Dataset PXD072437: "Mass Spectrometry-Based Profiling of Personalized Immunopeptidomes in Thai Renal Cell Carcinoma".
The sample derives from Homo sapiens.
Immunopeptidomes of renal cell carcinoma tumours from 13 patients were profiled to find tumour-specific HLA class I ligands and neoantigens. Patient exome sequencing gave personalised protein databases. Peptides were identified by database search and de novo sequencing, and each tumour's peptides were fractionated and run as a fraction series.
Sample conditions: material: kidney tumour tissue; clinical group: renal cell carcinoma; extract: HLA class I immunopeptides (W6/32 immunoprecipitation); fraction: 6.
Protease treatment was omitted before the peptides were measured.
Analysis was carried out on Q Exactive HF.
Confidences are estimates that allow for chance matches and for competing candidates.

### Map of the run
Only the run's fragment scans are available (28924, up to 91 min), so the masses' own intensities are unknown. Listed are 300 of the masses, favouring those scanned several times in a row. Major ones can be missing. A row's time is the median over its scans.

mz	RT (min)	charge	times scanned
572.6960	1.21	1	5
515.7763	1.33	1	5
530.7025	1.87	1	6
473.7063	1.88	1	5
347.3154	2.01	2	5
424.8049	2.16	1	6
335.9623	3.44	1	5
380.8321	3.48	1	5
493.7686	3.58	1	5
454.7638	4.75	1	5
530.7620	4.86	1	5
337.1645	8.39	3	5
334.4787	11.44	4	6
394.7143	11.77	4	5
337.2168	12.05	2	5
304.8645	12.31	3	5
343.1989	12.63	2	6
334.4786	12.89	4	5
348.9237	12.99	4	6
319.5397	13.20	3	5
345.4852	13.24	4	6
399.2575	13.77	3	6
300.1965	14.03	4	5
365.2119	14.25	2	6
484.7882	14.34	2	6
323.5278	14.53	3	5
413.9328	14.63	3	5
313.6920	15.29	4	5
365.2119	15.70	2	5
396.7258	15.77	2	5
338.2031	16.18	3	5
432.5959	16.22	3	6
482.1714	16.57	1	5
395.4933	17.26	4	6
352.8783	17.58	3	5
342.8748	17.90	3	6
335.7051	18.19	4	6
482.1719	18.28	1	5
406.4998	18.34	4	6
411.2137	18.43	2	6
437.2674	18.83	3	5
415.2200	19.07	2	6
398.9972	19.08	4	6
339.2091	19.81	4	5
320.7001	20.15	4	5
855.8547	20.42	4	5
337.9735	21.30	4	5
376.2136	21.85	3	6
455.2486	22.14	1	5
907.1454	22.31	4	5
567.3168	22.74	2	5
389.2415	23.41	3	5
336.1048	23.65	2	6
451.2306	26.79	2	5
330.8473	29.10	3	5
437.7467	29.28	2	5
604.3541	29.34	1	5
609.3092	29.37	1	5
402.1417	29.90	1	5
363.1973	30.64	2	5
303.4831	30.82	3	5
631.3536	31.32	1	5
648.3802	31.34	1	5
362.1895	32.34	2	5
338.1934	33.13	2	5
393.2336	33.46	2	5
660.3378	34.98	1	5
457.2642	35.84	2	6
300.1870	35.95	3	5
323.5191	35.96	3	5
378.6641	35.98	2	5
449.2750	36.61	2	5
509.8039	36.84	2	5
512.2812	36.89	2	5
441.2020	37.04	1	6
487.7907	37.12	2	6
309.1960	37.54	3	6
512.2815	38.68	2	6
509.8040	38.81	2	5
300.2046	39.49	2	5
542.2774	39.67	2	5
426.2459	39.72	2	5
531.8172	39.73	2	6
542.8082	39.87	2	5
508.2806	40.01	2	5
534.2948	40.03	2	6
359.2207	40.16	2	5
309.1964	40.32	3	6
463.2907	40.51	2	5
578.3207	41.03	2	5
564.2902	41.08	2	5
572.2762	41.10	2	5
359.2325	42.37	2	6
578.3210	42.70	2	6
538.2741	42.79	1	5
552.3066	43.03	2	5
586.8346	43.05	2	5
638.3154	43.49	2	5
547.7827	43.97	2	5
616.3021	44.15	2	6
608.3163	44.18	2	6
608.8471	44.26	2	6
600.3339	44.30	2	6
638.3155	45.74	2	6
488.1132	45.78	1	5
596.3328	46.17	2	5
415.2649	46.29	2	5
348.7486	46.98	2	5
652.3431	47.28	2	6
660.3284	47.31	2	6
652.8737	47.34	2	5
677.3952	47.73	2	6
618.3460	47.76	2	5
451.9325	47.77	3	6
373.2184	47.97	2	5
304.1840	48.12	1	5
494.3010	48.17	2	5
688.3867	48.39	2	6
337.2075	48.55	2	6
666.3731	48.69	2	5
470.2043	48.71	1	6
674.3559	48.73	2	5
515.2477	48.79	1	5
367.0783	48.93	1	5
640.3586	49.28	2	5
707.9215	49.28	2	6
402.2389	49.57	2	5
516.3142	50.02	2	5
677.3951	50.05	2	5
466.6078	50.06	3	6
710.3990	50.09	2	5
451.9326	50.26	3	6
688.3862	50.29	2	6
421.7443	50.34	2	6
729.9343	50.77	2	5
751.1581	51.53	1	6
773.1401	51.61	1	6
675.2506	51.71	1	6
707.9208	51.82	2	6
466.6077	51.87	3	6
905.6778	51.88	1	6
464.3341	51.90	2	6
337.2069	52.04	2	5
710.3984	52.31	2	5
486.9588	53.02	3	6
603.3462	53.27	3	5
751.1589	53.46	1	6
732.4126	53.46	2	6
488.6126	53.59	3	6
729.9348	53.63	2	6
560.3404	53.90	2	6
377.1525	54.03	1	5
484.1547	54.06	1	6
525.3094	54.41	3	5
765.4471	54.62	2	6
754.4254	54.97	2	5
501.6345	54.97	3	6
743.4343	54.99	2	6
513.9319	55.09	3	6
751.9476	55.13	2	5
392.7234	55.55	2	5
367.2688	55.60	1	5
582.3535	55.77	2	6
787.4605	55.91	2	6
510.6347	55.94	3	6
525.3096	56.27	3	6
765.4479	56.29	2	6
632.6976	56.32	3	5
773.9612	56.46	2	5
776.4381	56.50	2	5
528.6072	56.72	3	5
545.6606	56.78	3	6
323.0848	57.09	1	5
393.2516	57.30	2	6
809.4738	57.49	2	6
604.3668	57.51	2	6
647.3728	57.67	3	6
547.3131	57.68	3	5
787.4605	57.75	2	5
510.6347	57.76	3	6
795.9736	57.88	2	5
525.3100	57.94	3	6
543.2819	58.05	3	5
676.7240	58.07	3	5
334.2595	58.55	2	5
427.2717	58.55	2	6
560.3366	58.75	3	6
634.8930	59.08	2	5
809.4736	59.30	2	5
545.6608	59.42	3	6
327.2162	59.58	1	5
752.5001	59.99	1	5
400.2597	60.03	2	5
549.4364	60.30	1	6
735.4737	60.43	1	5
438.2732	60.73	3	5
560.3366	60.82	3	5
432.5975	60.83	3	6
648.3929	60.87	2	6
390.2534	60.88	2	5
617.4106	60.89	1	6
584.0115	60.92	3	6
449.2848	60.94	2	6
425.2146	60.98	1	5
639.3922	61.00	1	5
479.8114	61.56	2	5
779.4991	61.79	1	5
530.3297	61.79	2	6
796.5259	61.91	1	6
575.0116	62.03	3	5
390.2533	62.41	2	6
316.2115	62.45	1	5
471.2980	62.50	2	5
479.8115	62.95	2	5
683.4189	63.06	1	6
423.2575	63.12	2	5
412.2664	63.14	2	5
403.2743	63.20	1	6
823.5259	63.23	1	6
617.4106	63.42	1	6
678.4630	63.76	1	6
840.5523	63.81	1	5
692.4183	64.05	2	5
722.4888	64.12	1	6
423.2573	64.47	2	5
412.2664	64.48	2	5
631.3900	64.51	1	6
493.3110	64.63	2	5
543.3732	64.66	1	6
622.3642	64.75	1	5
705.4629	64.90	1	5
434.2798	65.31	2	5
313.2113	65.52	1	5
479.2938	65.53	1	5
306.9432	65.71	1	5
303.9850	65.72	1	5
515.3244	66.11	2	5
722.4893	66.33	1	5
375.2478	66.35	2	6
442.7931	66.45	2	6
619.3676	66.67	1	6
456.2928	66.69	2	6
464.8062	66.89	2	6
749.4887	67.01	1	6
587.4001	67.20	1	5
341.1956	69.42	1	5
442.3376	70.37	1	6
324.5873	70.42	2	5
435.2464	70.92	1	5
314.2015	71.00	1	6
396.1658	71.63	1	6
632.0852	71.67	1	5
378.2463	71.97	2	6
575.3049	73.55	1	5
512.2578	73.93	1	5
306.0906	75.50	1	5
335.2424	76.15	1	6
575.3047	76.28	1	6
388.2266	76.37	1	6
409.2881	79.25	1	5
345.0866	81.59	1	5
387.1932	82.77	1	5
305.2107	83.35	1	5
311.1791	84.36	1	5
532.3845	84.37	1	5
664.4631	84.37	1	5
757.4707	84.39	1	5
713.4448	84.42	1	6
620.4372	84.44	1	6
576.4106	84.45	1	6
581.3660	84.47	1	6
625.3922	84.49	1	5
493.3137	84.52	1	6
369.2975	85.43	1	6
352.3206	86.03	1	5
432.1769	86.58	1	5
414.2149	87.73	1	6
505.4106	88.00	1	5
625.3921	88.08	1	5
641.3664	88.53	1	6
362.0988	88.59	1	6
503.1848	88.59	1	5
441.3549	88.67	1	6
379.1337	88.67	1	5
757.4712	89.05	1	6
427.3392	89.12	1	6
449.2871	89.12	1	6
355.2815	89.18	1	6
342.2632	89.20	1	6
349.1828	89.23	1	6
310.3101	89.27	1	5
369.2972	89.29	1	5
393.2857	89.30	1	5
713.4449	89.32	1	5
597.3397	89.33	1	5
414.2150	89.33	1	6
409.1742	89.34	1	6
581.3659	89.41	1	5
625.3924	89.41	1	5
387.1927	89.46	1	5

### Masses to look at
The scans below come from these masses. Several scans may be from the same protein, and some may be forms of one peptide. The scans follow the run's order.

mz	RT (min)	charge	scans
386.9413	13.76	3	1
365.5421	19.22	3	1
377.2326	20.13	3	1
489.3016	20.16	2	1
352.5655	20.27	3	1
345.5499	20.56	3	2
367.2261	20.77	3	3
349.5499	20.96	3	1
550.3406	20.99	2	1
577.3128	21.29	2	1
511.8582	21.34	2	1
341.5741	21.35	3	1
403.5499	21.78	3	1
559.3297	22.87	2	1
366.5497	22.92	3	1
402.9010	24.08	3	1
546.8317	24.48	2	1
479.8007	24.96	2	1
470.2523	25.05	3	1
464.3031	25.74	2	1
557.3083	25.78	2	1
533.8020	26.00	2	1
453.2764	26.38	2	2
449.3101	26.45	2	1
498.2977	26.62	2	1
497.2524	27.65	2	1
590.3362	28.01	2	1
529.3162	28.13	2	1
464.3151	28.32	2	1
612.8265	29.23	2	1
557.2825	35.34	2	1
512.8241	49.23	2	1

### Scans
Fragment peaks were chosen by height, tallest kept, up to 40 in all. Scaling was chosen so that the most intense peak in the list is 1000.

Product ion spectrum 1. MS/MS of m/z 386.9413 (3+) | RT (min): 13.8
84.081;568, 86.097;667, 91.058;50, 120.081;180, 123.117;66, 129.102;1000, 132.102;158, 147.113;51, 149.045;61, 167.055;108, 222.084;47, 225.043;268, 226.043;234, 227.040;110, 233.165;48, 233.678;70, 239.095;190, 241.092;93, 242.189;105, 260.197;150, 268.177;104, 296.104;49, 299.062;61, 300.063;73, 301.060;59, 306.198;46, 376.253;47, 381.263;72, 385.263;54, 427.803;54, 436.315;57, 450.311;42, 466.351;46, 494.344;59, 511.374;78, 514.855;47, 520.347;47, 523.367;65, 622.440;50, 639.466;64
Matched peaks: y1 +L 132.102, y2 +K 260.197, y4 +FL 520.347, y6 2+ +LK 381.263, b4 511.374, b5 +K 639.466, b7 2+ +FL 450.311, b2-NH3 268.177, b4-NH3 494.344, b5-NH3 622.440, b6-NH3 2+ 385.263, immonium K-NH3 84.081, immonium L/I 86.097, immonium F 120.081
Best hit: KRILKFLKL
Probability correct: 99%
Source protein: 5'-AMP-activated protein kinase subunit gamma-1 (PRKAG1, P54619)

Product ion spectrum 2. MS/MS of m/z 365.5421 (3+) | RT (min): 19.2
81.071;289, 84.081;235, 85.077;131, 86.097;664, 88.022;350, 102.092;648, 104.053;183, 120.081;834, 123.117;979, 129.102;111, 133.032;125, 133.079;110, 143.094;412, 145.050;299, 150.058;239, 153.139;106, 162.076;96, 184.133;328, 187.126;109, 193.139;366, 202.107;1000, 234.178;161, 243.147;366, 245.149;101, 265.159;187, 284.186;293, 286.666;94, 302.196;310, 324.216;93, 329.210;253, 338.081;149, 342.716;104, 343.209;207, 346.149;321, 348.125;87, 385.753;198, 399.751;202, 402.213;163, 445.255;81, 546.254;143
Matched peaks: y1 +M 150.058, b5 2+ 286.666, b6 2+ +I 343.209, b7 2+ +L 399.751, immonium K-NH3 84.081, immonium L/I 86.097, immonium M 104.053, immonium F 120.081
Best hit: KICLNILFM
Probability correct: 40%
Source protein: Lipase member J (LIPJ, Q5W064), if the peptide is right

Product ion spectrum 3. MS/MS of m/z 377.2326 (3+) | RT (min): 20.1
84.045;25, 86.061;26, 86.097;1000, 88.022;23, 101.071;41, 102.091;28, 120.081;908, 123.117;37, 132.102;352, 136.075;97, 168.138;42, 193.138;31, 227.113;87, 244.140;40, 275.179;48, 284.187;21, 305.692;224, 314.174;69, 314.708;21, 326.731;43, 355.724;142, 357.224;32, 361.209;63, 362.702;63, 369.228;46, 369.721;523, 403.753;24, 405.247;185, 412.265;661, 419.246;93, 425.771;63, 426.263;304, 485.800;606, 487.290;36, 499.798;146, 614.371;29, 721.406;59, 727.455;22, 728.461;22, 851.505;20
Matched peaks: y1 +L 132.102, b2 +SR 244.140, b3 +L 357.224, b5 2+ +PR 305.692, b6 2+ +Q 369.721, b7 2+ +L 426.263, b8 2+ +F 499.798, b2-NH3 227.113, b6-NH3 721.406, b6-NH3 2+ 361.209, immonium Q-NH3 84.045, immonium L/I 86.097, immonium Q 101.071, immonium F 120.081
Best hit: SRLPRQLFL
Probability correct: 99%
Source protein: Lipase maturation factor 2 (LMF2, Q9BU23)

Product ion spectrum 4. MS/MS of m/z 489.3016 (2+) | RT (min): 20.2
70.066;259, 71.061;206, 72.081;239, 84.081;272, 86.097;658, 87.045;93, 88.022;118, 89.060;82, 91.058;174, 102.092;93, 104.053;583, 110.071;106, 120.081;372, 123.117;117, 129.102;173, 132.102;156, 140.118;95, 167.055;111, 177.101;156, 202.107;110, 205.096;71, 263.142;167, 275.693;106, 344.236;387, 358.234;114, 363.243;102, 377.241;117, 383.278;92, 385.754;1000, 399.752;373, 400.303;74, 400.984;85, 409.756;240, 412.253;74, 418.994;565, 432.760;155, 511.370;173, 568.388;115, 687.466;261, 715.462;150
Matched peaks: y1 +I 132.102, y2 +M 263.142, b3 +RII 383.278, b4 +K 511.370, b5 +G 568.388, b6 +F 715.462, b6 2+ 358.234, b5-H2O 2+ 275.693, a6 687.466, immonium K-NH3 84.081, immonium L/I 86.097, immonium M 104.053, immonium F 120.081
Best hit: RIIKGFMI
Probability correct: 98%
Source protein: Peptidylprolyl isomerase domain and WD repeat-containing protein 1 (PPWD1, Q96BP3)

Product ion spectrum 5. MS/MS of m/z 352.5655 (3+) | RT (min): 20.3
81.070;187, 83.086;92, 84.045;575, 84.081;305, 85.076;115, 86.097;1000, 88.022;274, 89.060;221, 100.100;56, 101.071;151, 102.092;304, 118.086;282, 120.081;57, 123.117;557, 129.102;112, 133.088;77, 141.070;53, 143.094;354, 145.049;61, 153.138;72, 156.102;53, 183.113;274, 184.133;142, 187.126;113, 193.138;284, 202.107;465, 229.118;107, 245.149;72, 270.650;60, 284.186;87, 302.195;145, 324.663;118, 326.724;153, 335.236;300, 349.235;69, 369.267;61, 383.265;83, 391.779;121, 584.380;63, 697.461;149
Matched peaks: y1 +V 118.086, b5 584.380, b6 +L 697.461, b6 2+ 349.235, y2-NH3 229.118, immonium Q-NH3 84.045, immonium K-NH3 84.081, immonium L/I 86.097, immonium Q 101.071
Best hit: KLKDVLLQV
Probability correct: 90%
Source protein: Myosin-9 (MYH9, P35579)

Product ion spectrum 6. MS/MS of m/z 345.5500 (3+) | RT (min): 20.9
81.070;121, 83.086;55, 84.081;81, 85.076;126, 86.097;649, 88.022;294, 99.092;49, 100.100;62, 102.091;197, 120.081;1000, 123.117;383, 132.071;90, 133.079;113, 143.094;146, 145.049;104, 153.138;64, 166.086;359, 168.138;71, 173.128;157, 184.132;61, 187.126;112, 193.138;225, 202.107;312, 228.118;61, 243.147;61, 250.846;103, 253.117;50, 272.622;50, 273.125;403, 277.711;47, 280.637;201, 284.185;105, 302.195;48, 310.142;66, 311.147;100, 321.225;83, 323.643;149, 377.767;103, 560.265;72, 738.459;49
Matched peaks: y1 +F 166.086, y2 +S 253.117, immonium K-NH3 84.081, immonium L/I 86.097, immonium F 120.081
Best hit: ARKLISISF
Probability correct: 85%
Source protein: TBC1 domain family member 2B (TBC1D2B, Q9UPU7)

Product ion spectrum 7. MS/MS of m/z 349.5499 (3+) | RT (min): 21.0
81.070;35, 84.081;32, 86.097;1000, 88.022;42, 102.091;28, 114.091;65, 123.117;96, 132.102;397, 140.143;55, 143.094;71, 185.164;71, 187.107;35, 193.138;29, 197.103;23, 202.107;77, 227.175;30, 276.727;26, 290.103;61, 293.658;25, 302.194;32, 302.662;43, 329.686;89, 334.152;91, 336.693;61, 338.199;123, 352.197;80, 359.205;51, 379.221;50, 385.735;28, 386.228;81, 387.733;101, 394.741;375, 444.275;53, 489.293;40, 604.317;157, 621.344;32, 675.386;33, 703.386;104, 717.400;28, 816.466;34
Matched peaks: y1 +L 132.102, b4 489.293, b5 +D 604.317, b5 2+ 302.662, b6 +V 703.386, b6 2+ 352.197, b7 +L 816.466, y1-H2O 114.091, b2-NH3 197.103, b5-H2O 2+ 293.658, immonium K-NH3 84.081, immonium L/I 86.097
Best hit: GRFKDVLVL
Probability correct: 99%
Source protein: Rho guanine nucleotide exchange factor 2 (ARHGEF2, Q92974)

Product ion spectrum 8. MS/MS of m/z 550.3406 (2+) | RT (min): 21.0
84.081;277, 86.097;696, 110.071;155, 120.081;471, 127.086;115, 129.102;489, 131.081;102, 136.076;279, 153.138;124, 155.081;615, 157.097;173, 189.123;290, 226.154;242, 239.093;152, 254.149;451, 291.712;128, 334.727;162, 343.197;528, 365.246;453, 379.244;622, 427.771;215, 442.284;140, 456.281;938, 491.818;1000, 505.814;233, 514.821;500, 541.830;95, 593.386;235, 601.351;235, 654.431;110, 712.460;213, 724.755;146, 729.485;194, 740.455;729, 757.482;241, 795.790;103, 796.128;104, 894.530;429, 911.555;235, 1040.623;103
Matched peaks: y2 +VA 189.123, y4 +PG 343.197, b6 757.482, b6 2+ 379.244, b7 2+ +P 427.771, b8 +G 911.555, b8 2+ 456.281, b9 2+ +V 505.814, b5-NH3 593.386, b6-NH3 740.455, b8-NH3 894.530, a6 729.485, prec-NH3 2+ 541.830, internal PG-CO 127.086, internal GV-CO 129.102, internal PG 155.081, internal GV 157.097, internal PGV 254.149, immonium L/I 86.097, immonium F 120.081
Best hit: RRLALFPGVA
Probability correct: 90%
Source protein: Protein disulfide-isomerase A3 (PDIA3, P30101)

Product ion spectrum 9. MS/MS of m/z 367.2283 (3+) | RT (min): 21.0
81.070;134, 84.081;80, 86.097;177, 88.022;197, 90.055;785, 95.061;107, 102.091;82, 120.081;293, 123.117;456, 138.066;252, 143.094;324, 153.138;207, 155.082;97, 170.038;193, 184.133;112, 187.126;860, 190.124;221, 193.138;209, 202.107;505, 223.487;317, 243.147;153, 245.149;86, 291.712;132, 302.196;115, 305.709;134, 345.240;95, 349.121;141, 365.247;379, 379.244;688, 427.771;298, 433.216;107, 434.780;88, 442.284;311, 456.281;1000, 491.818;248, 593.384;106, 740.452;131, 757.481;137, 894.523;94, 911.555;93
The same neutral mass as scan 8, at another charge and at about the same time. Recurring here: that scan's b6, b6 2+, b7 2+, b8 and b8 2+.
Matched peaks: y1 +A 90.055, b5 2+ 305.709, b6 +F 757.481, b6 2+ 379.244, b7 2+ +P 427.771, b8 +G 911.555, b8 2+ 456.281, b5-NH3 593.384, b6-NH3 740.452, b8-NH3 894.523, immonium L/I 86.097, immonium F 120.081
Best hit: RRLALFPGVA
Probability correct: 98%
Source protein: Protein disulfide-isomerase A3 (PDIA3, P30101)

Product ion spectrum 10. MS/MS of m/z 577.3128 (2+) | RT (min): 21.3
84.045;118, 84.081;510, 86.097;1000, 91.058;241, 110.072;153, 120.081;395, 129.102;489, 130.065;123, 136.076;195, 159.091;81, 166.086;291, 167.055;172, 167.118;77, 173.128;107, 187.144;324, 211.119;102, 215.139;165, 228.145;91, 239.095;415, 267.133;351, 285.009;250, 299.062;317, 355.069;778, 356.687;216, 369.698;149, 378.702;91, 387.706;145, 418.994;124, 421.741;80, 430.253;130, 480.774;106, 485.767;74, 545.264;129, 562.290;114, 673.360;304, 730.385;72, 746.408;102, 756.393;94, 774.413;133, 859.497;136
Matched peaks: y1 +F 166.086, y2 +T 267.133, b2 +AR 228.145, b4 +MW 545.264, b5 +K 673.360, b6 +T 774.413, b6 2+ 387.706, b2-NH3 211.119, b6-H2O 756.393, b6-H2O 2+ 378.702, b8-H2O 2+ 485.767, a6 746.408, immonium K-NH3 84.081, immonium L/I 86.097, immonium F 120.081, immonium W 159.091
Best hit: ARMWKTLTF
Probability correct: 99%
Source protein: Cytochrome c oxidase subunit 6A1, mitochondrial (COX6A1, P12074)

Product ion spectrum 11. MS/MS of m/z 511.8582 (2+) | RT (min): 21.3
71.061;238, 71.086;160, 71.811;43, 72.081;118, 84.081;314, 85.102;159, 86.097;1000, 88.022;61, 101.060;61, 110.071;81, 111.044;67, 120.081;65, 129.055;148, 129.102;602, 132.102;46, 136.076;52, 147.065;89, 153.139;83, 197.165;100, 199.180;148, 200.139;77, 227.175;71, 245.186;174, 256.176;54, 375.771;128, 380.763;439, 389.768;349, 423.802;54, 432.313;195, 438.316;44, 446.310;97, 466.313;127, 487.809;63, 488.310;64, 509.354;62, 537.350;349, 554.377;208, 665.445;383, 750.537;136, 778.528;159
Matched peaks: y1 +L 132.102, y2 +L 245.186, b2 +RV 256.176, b4 +PI 466.313, b5 +A 537.350, b6 +K 665.445, b7 +I 778.528, b7 2+ 389.768, b8 2+ +L 446.310, y2-H2O 227.175, b7-H2O 2+ 380.763, a4 438.316, a5 509.354, a7 750.537, internal AK 200.139, immonium V 72.081, immonium K-NH3 84.081, immonium L/I 86.097
Best hit: RVPIAKILL
Probability correct: 99%
Source protein: Ubiquitin-protein ligase E3C (UBE3C, Q15386)

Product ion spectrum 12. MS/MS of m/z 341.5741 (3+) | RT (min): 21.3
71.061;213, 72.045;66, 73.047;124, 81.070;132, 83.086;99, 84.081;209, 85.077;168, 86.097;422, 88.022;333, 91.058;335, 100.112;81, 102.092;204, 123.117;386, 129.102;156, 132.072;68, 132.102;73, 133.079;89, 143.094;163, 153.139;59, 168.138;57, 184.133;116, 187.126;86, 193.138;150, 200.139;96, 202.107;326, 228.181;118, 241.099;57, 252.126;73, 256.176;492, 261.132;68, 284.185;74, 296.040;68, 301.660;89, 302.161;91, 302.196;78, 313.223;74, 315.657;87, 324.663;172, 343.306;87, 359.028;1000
Matched peaks: y1 +L 132.102, b2 +RV 256.176, a2 228.181, immonium K-NH3 84.081, immonium L/I 86.097
Best hit: RVPIAKILL
Probability correct: 40%
Source protein: Ubiquitin-protein ligase E3C (UBE3C, Q15386), if the peptide is right

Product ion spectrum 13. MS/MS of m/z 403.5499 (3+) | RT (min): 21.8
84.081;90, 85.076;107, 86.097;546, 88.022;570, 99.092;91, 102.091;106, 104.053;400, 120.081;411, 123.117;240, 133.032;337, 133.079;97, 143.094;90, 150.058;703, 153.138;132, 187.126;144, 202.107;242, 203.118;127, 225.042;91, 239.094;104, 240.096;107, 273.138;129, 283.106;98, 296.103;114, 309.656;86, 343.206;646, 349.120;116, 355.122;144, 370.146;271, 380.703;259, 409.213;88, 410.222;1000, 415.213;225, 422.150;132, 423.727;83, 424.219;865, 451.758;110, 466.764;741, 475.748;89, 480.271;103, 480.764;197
Matched peaks: y1 +M 150.058, b5 2+ 380.703, b6 2+ +S 424.219, b7 2+ +I 480.764, b6-H2O 2+ 415.213, immonium L/I 86.097, immonium M 104.053, immonium F 120.081
Best hit: RRFWNSIVM
Probability correct: 98%
Source protein: Coiled-coil-helix-coiled-coil-helix domain-containing protein 7 (CHCHD7, Q9BUK0)

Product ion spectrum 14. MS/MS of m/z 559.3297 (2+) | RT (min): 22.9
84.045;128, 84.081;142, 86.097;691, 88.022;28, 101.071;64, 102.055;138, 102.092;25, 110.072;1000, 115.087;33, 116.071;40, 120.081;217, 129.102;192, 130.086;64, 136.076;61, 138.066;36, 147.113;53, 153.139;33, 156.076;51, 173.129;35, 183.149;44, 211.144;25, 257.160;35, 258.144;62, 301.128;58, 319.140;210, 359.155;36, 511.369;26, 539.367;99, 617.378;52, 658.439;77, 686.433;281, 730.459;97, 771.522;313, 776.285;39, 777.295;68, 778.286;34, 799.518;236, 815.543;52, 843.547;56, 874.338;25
Matched peaks: y2 +HY 319.140, b5 539.367, b6 +F 686.433, b7 +I 799.518, y2-H2O 301.128, a5 511.369, a6 658.439, a7 771.522, immonium L/I 86.097, immonium H 110.072, immonium F 120.081, immonium Y 136.076
Best hit: RVVAIFIHY
Probability correct: 85%
Source protein: F-box only protein 38 (FBXO38, Q6PIJ6)

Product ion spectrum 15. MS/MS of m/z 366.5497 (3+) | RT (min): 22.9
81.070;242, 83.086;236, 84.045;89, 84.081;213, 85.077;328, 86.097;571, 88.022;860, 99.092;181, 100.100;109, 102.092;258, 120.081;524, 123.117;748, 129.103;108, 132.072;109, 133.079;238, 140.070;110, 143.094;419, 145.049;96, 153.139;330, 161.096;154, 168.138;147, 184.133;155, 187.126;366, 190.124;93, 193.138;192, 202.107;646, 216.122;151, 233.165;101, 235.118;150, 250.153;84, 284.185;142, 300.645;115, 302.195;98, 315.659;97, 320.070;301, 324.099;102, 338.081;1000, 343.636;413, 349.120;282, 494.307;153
Matched peaks: y4 494.307, y1-H2O 129.103, immonium E-H2O 84.045, immonium K-NH3 84.081, immonium L/I 86.097, immonium F 120.081
Best hit: ETFLLPHLK
Probability correct: 45%
Source protein: Nucleolar protein 11 (NOL11, Q9H8H0), if the peptide is right

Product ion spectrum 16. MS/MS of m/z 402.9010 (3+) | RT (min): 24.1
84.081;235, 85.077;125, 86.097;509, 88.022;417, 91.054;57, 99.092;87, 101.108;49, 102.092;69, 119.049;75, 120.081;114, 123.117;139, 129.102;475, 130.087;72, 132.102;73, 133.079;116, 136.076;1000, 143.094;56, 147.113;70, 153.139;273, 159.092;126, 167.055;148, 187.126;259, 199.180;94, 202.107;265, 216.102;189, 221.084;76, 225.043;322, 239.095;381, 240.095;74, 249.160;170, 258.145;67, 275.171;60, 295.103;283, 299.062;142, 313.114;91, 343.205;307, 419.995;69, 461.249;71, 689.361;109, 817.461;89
Matched peaks: y1 +K 147.113, y2 +Q 275.171, y3 +W 461.249, y5 +DL 689.361, y6 +K 817.461, y1-H2O 129.102, y1-NH3 130.087, y2-NH3 258.145, a2 249.160, immonium K-NH3 84.081, immonium L/I 86.097, immonium K 101.108, immonium Y 136.076, immonium W 159.092
Best hit: YLLKDLWQK
Probability correct: 99%
Source protein: Fibrinogen beta chain (FGB, P02675)

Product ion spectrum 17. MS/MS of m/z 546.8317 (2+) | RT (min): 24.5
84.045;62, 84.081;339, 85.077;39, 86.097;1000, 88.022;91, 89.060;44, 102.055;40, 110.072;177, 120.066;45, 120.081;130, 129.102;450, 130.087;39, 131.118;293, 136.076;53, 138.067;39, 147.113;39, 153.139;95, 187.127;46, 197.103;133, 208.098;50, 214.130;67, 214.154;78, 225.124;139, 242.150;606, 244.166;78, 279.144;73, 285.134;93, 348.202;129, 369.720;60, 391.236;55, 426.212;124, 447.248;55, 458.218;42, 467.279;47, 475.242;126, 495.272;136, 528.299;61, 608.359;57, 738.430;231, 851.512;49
Matched peaks: y1 +K 147.113, y2 +P 244.166, y3 +F 391.236, y4 +H 528.299, y6 +PI 738.430, y6 2+ 369.720, y7 +I 851.512, b2 +LQ 242.150, y1-H2O 129.102, y1-NH3 130.087, b2-NH3 225.124, a2 214.154, internal HF 285.134, internal PIH 348.202, internal PIHF 495.272, immonium Q-NH3 84.045, immonium K-NH3 84.081, immonium L/I 86.097, immonium H 110.072, immonium F 120.081
Best hit: LQIPIHFPK
Probability correct: 99%
Source protein: Glutathione S-transferase kappa 1 (GSTK1, Q9Y2Q3)

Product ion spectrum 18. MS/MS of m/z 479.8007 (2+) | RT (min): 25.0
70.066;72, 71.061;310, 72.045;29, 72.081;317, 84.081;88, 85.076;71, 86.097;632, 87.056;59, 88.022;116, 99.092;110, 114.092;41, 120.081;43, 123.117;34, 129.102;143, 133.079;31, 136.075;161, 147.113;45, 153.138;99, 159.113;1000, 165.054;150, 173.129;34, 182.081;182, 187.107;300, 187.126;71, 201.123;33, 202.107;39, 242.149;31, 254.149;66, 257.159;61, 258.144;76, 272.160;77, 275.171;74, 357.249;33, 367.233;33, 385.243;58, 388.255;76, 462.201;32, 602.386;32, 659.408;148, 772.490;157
Matched peaks: y1 +K 147.113, y2 +Q 275.171, y3 +L 388.255, y5 +TL 602.386, y6 +G 659.408, y7 +L 772.490, b2 +SV 187.107, y1-H2O 129.102, y2-H2O 257.159, y2-NH3 258.144, a2 159.113, internal LQ 242.149, internal LGT-H2O 254.149, internal LGT 272.160, internal LGTL 385.243, immonium V 72.081, immonium K-NH3 84.081, immonium L/I 86.097
Best hit: SVLGTLLQK
Probability correct: 99%
Source protein: Dual specificity protein phosphatase 9 (DUSP9, Q99956)

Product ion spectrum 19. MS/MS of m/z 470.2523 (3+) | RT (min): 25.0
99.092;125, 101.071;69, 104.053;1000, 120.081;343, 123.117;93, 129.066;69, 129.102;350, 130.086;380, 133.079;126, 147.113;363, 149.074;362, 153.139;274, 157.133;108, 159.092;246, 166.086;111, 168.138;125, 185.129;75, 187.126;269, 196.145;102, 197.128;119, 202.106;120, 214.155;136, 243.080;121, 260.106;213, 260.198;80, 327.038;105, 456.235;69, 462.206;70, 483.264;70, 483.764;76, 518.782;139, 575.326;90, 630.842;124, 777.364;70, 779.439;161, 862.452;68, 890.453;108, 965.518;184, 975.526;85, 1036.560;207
Matched peaks: y1 +K 147.113, y2 +L 260.198, y6 779.439, y7 +W 965.518, y7 2+ 483.264, y8 +A 1036.560, y8 2+ 518.782, y9 2+ +I 575.326, b2 +MQ 260.106, y1-H2O 129.102, y1-NH3 130.086, y10-NH3 2+ 630.842, b2-NH3 243.080, internal IA-CO 157.133, internal IA 185.129, immonium Q 101.071, immonium M 104.053, immonium F 120.081, immonium W 159.092, y7 2+ isotope 483.764
Best hit: MQIAWSREFLK
Probability correct: 99%
Source protein: Plasminogen receptor (KT) (PLGRKT, Q9HBL7)

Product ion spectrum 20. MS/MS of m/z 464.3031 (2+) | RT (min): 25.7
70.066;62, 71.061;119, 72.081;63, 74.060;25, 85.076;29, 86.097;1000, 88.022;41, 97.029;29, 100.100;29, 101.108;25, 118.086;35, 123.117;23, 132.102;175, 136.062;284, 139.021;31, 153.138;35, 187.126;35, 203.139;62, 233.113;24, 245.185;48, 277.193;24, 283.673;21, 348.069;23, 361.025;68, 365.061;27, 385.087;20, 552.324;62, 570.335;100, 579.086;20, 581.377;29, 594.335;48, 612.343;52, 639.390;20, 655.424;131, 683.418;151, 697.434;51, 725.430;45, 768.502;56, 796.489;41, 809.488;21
Matched peaks: y1 +L 132.102, y2 +L 245.185, b5 570.335, b6 +I 683.418, b5-H2O 552.324, a6 655.424, immonium T 74.060, immonium L/I 86.097
Best hit: ATRQLILL
Probability correct: 50%
Runners-up: AGATRLLLL (10%)

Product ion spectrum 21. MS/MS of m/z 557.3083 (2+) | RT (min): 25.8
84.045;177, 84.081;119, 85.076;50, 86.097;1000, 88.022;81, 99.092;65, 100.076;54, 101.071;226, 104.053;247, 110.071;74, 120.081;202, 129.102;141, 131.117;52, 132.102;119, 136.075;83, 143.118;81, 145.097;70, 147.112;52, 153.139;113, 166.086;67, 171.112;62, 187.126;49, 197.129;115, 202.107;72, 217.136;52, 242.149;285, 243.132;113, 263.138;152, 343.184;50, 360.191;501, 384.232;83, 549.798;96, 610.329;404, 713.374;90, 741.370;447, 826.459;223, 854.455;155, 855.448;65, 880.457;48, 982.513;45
Matched peaks: y1 +I 132.102, b3 +RLN 384.232, b5 +PE 610.329, b6 +M 741.370, b7 +L 854.455, b8 +Q 982.513, y2-H2O 242.149, y2-NH3 243.132, a6 713.374, a7 826.459, immonium E-H2O 84.045, immonium L/I 86.097, immonium Q 101.071, immonium M 104.053
Best hit: RLNPEMLQI
Probability correct: 98%
Source protein: Transformation/transcription domain-associated protein (TRRAP, Q9Y4A5)

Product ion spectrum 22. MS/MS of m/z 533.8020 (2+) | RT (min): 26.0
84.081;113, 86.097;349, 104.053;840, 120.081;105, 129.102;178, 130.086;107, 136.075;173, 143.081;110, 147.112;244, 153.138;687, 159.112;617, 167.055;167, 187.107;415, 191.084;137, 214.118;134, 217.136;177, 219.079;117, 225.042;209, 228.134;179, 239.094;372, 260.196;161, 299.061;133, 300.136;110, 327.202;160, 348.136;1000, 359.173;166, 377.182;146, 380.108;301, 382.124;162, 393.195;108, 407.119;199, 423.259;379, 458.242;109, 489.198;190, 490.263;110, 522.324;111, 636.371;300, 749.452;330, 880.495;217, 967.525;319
Matched peaks: y1 +K 147.112, y2 +L 260.196, y3 +Y 423.259, y4 +V 522.324, y5 +N 636.371, y6 +L 749.452, y7 +M 880.495, y8 +S 967.525, b2 +VS 187.107, y1-H2O 129.102, y1-NH3 130.086, b3-H2O 300.136, a2 159.112, internal SM-CO 191.084, internal NV 214.118, internal SM 219.079, internal LN 228.134, internal LNV 327.202, internal MLN 359.173, internal NVY 377.182, internal MLNV 458.242, internal LNVY 490.263, immonium K-NH3 84.081, immonium L/I 86.097, immonium M 104.053, immonium Y 136.075
Best hit: VSMLNVYLK
Probability correct: 99%
Source protein: Cytochrome c oxidase subunit 6A1, mitochondrial (COX6A1, P12074)

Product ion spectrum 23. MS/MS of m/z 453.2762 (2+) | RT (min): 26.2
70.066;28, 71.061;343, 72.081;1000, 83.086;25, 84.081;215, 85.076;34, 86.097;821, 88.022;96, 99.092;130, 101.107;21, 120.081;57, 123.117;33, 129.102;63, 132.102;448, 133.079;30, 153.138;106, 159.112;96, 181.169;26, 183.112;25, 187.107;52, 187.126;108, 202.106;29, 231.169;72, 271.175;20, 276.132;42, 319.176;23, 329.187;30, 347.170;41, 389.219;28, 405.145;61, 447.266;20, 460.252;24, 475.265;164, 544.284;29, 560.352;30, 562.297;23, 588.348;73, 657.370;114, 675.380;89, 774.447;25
Matched peaks: y1 +L 132.102, y2 +V 231.169, b3 +KAA 271.175, b5 +GF 475.265, b6 +I 588.348, b7 +S 675.380, b8 +V 774.447, b2-NH3 183.112, b7-H2O 657.370, b7-H2O 2+ 329.187, a1 101.107, a5 447.266, a6 560.352, internal SV-CO 159.112, internal SV 187.107, internal AGF 276.132, internal AAGF 347.170, internal AGFI 389.219, immonium V 72.081, immonium K-NH3 84.081, immonium L/I 86.097, immonium F 120.081
Best hit: KAAGFISVL
Probability correct: 99%
Source protein: Solute carrier family 2, facilitated glucose transporter member 5 (SLC2A5, P22732)

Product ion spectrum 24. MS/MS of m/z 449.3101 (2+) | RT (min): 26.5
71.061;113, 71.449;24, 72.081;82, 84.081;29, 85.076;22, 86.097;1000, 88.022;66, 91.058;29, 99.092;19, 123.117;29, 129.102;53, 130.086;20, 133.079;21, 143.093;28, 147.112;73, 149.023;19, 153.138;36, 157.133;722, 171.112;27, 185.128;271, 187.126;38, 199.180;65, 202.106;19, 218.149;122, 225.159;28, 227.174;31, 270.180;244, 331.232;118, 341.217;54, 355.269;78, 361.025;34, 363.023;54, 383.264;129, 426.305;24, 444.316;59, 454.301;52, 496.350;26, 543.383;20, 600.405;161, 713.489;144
Matched peaks: y1 +K 147.112, y2 +A 218.149, y3 +I 331.232, y4 +I 444.316, y5 +V 543.383, y6 +G 600.405, y7 +L 713.489, b2 +AL 185.128, b5 +LGV 454.301, y1-H2O 129.102, y1-NH3 130.086, y4-H2O 426.305, a2 157.133, internal LG 171.112, internal LL-CO 199.180, internal LL 227.174, internal LGV 270.180, internal LLGV 383.264, immonium V 72.081, immonium K-NH3 84.081, immonium L/I 86.097
Best hit: ALLGVIIAK
Probability correct: 99%
Source protein: Hepatitis A virus cellular receptor 1 (HAVCR1, Q96D42)

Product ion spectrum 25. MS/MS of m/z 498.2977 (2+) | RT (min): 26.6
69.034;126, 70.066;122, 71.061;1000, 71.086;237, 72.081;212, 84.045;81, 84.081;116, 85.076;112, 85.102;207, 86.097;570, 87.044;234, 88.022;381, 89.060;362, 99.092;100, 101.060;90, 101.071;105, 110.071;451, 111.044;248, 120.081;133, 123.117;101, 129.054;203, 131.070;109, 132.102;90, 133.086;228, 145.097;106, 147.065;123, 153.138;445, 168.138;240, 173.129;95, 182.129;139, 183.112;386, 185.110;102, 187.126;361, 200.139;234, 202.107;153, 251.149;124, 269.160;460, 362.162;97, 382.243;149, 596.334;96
Matched peaks: y1 +I 132.102, y2 +H 269.160, y3 +L 382.243, y2-H2O 251.149, b6-H2O 596.334, a1 101.071, a2 200.139, immonium V 72.081, immonium Q-NH3 84.045, immonium L/I 86.097, immonium H 110.071
Best hit: QVSSLVLHI
Probability correct: 55%
Runners-up: QIASLTLHL (30%)
Source protein: Ras GTPase-activating protein 1 (RASA1, P20936), if the peptide is right

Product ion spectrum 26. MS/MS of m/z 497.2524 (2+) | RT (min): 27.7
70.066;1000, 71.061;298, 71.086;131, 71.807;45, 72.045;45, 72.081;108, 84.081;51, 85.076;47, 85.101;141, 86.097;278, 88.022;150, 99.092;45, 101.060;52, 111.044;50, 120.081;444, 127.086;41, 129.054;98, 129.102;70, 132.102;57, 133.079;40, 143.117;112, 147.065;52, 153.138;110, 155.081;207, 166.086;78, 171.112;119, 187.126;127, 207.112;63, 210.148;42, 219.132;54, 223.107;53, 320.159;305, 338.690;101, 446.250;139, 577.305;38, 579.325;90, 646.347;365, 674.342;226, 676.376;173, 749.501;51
Matched peaks: y1 +F 166.086, y2 +G 223.107, y3 +P 320.159, b4 446.250, b6 +PM 674.342, a6 646.347, immonium P 70.066, immonium F 120.081
Best hit: ARAFPMPGF
Probability correct: 95%
Source protein: Serine hydroxymethyltransferase, mitochondrial (SHMT2, P34897)

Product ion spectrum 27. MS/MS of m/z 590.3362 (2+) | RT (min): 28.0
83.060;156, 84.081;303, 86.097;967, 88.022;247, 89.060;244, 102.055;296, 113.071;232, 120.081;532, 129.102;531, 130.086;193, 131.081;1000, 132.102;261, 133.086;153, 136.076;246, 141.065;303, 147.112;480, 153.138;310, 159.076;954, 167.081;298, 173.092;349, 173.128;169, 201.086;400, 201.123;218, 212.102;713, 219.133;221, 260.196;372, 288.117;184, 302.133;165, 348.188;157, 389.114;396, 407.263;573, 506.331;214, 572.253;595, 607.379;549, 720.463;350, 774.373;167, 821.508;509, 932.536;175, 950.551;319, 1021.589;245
Matched peaks: y1 +K 147.112, y2 +L 260.196, y3 +F 407.263, y4 +V 506.331, y5 +T 607.379, y6 +L 720.463, y7 +T 821.508, y8 +E 950.551, y9 +A 1021.589, b2 +AS 159.076, y1-H2O 129.102, y1-NH3 130.086, y8-H2O 932.536, b2-H2O 141.065, b3-H2O 212.102, a2 131.081, internal AE-CO 173.092, internal TV-CO 173.128, internal AE 201.086, internal TV 201.123, internal SAE 288.117, internal AET 302.133, internal TVF 348.188, immonium K-NH3 84.081, immonium L/I 86.097, immonium E 102.055, immonium F 120.081
Best hit: ASAETLTVFLK
Probability correct: 99%
Source protein: Nucleotide sugar transporter SLC35D1 (SLC35D1, Q9NTN3)

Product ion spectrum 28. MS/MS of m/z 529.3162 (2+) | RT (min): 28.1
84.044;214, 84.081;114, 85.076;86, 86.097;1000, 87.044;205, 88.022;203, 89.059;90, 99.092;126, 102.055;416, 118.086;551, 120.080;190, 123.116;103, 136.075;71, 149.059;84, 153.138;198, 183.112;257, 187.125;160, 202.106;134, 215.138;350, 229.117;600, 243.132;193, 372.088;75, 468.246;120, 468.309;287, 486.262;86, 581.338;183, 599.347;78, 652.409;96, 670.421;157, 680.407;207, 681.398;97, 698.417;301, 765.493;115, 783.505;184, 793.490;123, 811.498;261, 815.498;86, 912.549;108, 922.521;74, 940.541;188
Matched peaks: y1 +V 118.086, y7 815.498, b2 +EL 243.132, b4 +SR 486.262, b5 +I 599.347, b6 +V 698.417, b7 +L 811.498, b8 +E 940.541, y2-H2O 229.117, b4-H2O 468.246, b5-H2O 581.338, b6-H2O 680.407, b6-NH3 681.398, b7-H2O 793.490, b8-H2O 922.521, a1 102.055, a2 215.138, a6 670.421, a7 783.505, a8 912.549, immonium E-H2O 84.044, immonium L/I 86.097
Best hit: ELSRIVLEV
Probability correct: 99%
Source protein: F-box only protein 31 (FBXO31, Q5XUX0)

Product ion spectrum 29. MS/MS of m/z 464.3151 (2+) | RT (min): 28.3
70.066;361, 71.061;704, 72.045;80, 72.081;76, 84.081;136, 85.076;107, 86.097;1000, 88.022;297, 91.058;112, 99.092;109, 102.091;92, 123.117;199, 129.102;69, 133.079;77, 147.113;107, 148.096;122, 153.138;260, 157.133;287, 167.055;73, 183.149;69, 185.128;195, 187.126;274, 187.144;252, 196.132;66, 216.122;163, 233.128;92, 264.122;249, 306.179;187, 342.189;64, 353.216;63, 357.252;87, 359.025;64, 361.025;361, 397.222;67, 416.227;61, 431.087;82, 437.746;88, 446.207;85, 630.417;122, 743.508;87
Matched peaks: y1 +K 147.113, y6 630.417, y7 +L 743.508, b2 +LA 185.128, y1-H2O 129.102, a2 157.133, immonium V 72.081, immonium K-NH3 84.081, immonium L/I 86.097
Best hit: LALGVTLLK
Probability correct: 45%
Runners-up: IALILSGLK (10%)
Source protein: Dolichyl pyrophosphate Glc1Man9GlcNAc2 alpha-1,3-glucosyltransferase (ALG8, Q9BVK2), if the peptide is right

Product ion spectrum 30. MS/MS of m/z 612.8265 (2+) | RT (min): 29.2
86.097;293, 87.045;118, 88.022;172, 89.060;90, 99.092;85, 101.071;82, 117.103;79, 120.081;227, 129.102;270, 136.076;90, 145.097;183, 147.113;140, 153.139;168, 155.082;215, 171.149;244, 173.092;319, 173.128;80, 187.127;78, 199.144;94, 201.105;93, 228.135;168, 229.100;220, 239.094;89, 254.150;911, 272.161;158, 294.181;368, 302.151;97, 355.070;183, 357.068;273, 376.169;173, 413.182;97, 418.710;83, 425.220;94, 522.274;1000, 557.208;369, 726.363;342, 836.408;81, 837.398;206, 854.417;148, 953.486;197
Matched peaks: y1 +K 147.113, y2 +F 294.181, y3 +M 425.220, y4 +P 522.274, y6 +GF 726.363, y7 +Q 854.417, y8 +V 953.486, b2 +AT 173.092, b3 +V 272.161, y1-H2O 129.102, y7-NH3 837.398, b2-H2O 155.082, b3-H2O 254.150, a2 145.097, internal VV-CO 171.149, internal VV 199.144, internal PM-CO 201.105, internal VQ 228.135, internal PM 229.100, internal GFP 302.151, internal FPM 376.169, immonium Q 101.071, immonium F 120.081
Best hit: ATVVQGFPMFK
Probability correct: 99%
Source protein: C-X-C motif chemokine 11 (CXCL11, O14625)

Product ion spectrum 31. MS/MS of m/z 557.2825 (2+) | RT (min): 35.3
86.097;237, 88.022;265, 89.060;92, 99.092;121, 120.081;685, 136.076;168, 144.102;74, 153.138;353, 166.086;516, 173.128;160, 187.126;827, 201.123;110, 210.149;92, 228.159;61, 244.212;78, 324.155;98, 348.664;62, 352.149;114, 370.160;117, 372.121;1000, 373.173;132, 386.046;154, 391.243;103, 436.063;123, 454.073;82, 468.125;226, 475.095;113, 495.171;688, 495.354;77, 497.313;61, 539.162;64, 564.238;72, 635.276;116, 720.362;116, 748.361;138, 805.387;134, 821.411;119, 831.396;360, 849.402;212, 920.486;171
Matched peaks: y1 +F 166.086, b4 564.238, b5 +A 635.276, b6 +I 748.361, b7 +T 849.402, b7-H2O 831.396, a6 720.362, a7 821.411, immonium L/I 86.097, immonium F 120.081, immonium Y 136.076
Best hit: [Acetyl]-SYDRAITVF
Probability correct: 95%
Source protein: Proteasome subunit alpha type-7 (PSMA7, O14818)

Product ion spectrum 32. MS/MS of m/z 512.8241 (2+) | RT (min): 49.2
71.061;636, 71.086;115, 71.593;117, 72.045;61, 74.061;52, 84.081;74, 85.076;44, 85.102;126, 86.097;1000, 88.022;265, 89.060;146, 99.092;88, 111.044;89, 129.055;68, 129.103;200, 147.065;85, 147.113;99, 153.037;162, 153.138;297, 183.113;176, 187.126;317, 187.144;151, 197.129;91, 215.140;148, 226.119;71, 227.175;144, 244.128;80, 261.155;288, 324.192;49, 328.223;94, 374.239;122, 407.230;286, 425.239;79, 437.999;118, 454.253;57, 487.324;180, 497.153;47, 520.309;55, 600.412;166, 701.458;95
Matched peaks: y1 +K 147.113, y2 +N 261.155, y3 +L 374.239, y4 +L 487.324, y5 +L 600.412, y6 +T 701.458, b3 +[Gln->pyro-Glu]-QVL 324.192, b4 +T 425.239, y1-H2O 129.103, y2-NH3 244.128, b4-H2O 407.230, b5-H2O 520.309, a2 183.113, internal LT-CO 187.144, internal LT-H2O 197.129, internal LT 215.140, internal LL 227.175, internal LTL 328.223, immonium T 74.061, immonium K-NH3 84.081, immonium L/I 86.097
Best hit: [Gln->pyro-Glu]-QVLTLLLNK
Probability correct: 99%
Source protein: Ras association domain-containing protein 4 (RASSF4, Q9H2L5)

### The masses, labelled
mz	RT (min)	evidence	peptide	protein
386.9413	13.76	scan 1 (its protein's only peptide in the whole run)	KRILKFLKL	PRKAG1 (rests on one peptide)
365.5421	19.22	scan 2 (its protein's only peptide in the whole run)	KICLNILFM (only a guess)	LIPJ, if the peptide is right (rests on one peptide)
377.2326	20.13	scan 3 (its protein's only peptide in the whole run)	SRLPRQLFL	LMF2 (rests on one peptide)
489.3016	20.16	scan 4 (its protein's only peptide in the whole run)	RIIKGFMI	PPWD1 (rests on one peptide)
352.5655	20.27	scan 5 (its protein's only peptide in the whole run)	KLKDVLLQV	MYH9 (rests on one peptide)
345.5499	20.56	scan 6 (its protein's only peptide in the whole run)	ARKLISISF	TBC1D2B (rests on one peptide)
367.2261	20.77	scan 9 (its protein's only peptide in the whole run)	RRLALFPGVA	PDIA3 (rests on one peptide)
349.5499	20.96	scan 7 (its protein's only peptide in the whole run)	GRFKDVLVL	ARHGEF2 (rests on one peptide)
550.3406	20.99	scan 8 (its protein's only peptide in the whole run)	RRLALFPGVA	PDIA3 (rests on one peptide)
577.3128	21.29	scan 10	ARMWKTLTF	COX6A1
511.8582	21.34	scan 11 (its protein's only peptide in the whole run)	RVPIAKILL	UBE3C (rests on one peptide)
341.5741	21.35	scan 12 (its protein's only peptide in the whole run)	RVPIAKILL (only a guess)	UBE3C, if the peptide is right (rests on one peptide)
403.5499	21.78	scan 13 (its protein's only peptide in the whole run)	RRFWNSIVM	CHCHD7 (rests on one peptide)
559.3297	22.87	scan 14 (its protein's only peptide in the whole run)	RVVAIFIHY	FBXO38 (rests on one peptide)
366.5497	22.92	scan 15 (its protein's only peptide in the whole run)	ETFLLPHLK (only a guess)	NOL11, if the peptide is right (rests on one peptide)
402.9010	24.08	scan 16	YLLKDLWQK	FGB
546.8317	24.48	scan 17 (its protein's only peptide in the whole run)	LQIPIHFPK	GSTK1 (rests on one peptide)
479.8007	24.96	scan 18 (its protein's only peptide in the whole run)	SVLGTLLQK	DUSP9 (rests on one peptide)
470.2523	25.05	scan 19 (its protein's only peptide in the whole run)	MQIAWSREFLK	PLGRKT (rests on one peptide)
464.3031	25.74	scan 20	ATRQLILL (uncertain)	-
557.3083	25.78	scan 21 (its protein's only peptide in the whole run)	RLNPEMLQI	TRRAP (rests on one peptide)
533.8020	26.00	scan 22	VSMLNVYLK	COX6A1
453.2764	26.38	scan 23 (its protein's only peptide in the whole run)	KAAGFISVL	SLC2A5 (rests on one peptide)
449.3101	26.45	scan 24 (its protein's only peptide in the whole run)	ALLGVIIAK	HAVCR1 (rests on one peptide)
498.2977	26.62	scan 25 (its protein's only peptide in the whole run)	QVSSLVLHI (uncertain)	RASA1, if the peptide is right (rests on one peptide)
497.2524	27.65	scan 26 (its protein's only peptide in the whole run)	ARAFPMPGF	SHMT2 (rests on one peptide)
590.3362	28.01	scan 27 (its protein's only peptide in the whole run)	ASAETLTVFLK	SLC35D1 (rests on one peptide)
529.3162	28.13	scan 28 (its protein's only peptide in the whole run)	ELSRIVLEV	FBXO31 (rests on one peptide)
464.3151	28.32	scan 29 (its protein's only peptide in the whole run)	LALGVTLLK (only a guess)	ALG8, if the peptide is right (rests on one peptide)
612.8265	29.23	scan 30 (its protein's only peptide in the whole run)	ATVVQGFPMFK	CXCL11 (rests on one peptide)
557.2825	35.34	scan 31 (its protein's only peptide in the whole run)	[Acetyl]-SYDRAITVF	PSMA7 (rests on one peptide)
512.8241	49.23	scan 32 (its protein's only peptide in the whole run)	[Gln->pyro-Glu]-QVLTLLLNK	RASSF4 (rests on one peptide)

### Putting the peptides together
- Scans 10 and 22: 2 peptides of Cytochrome c oxidase subunit 6A1, mitochondrial (COX6A1, P12074). These scans cover residues 35-43 and 52-60 of its 109 residues.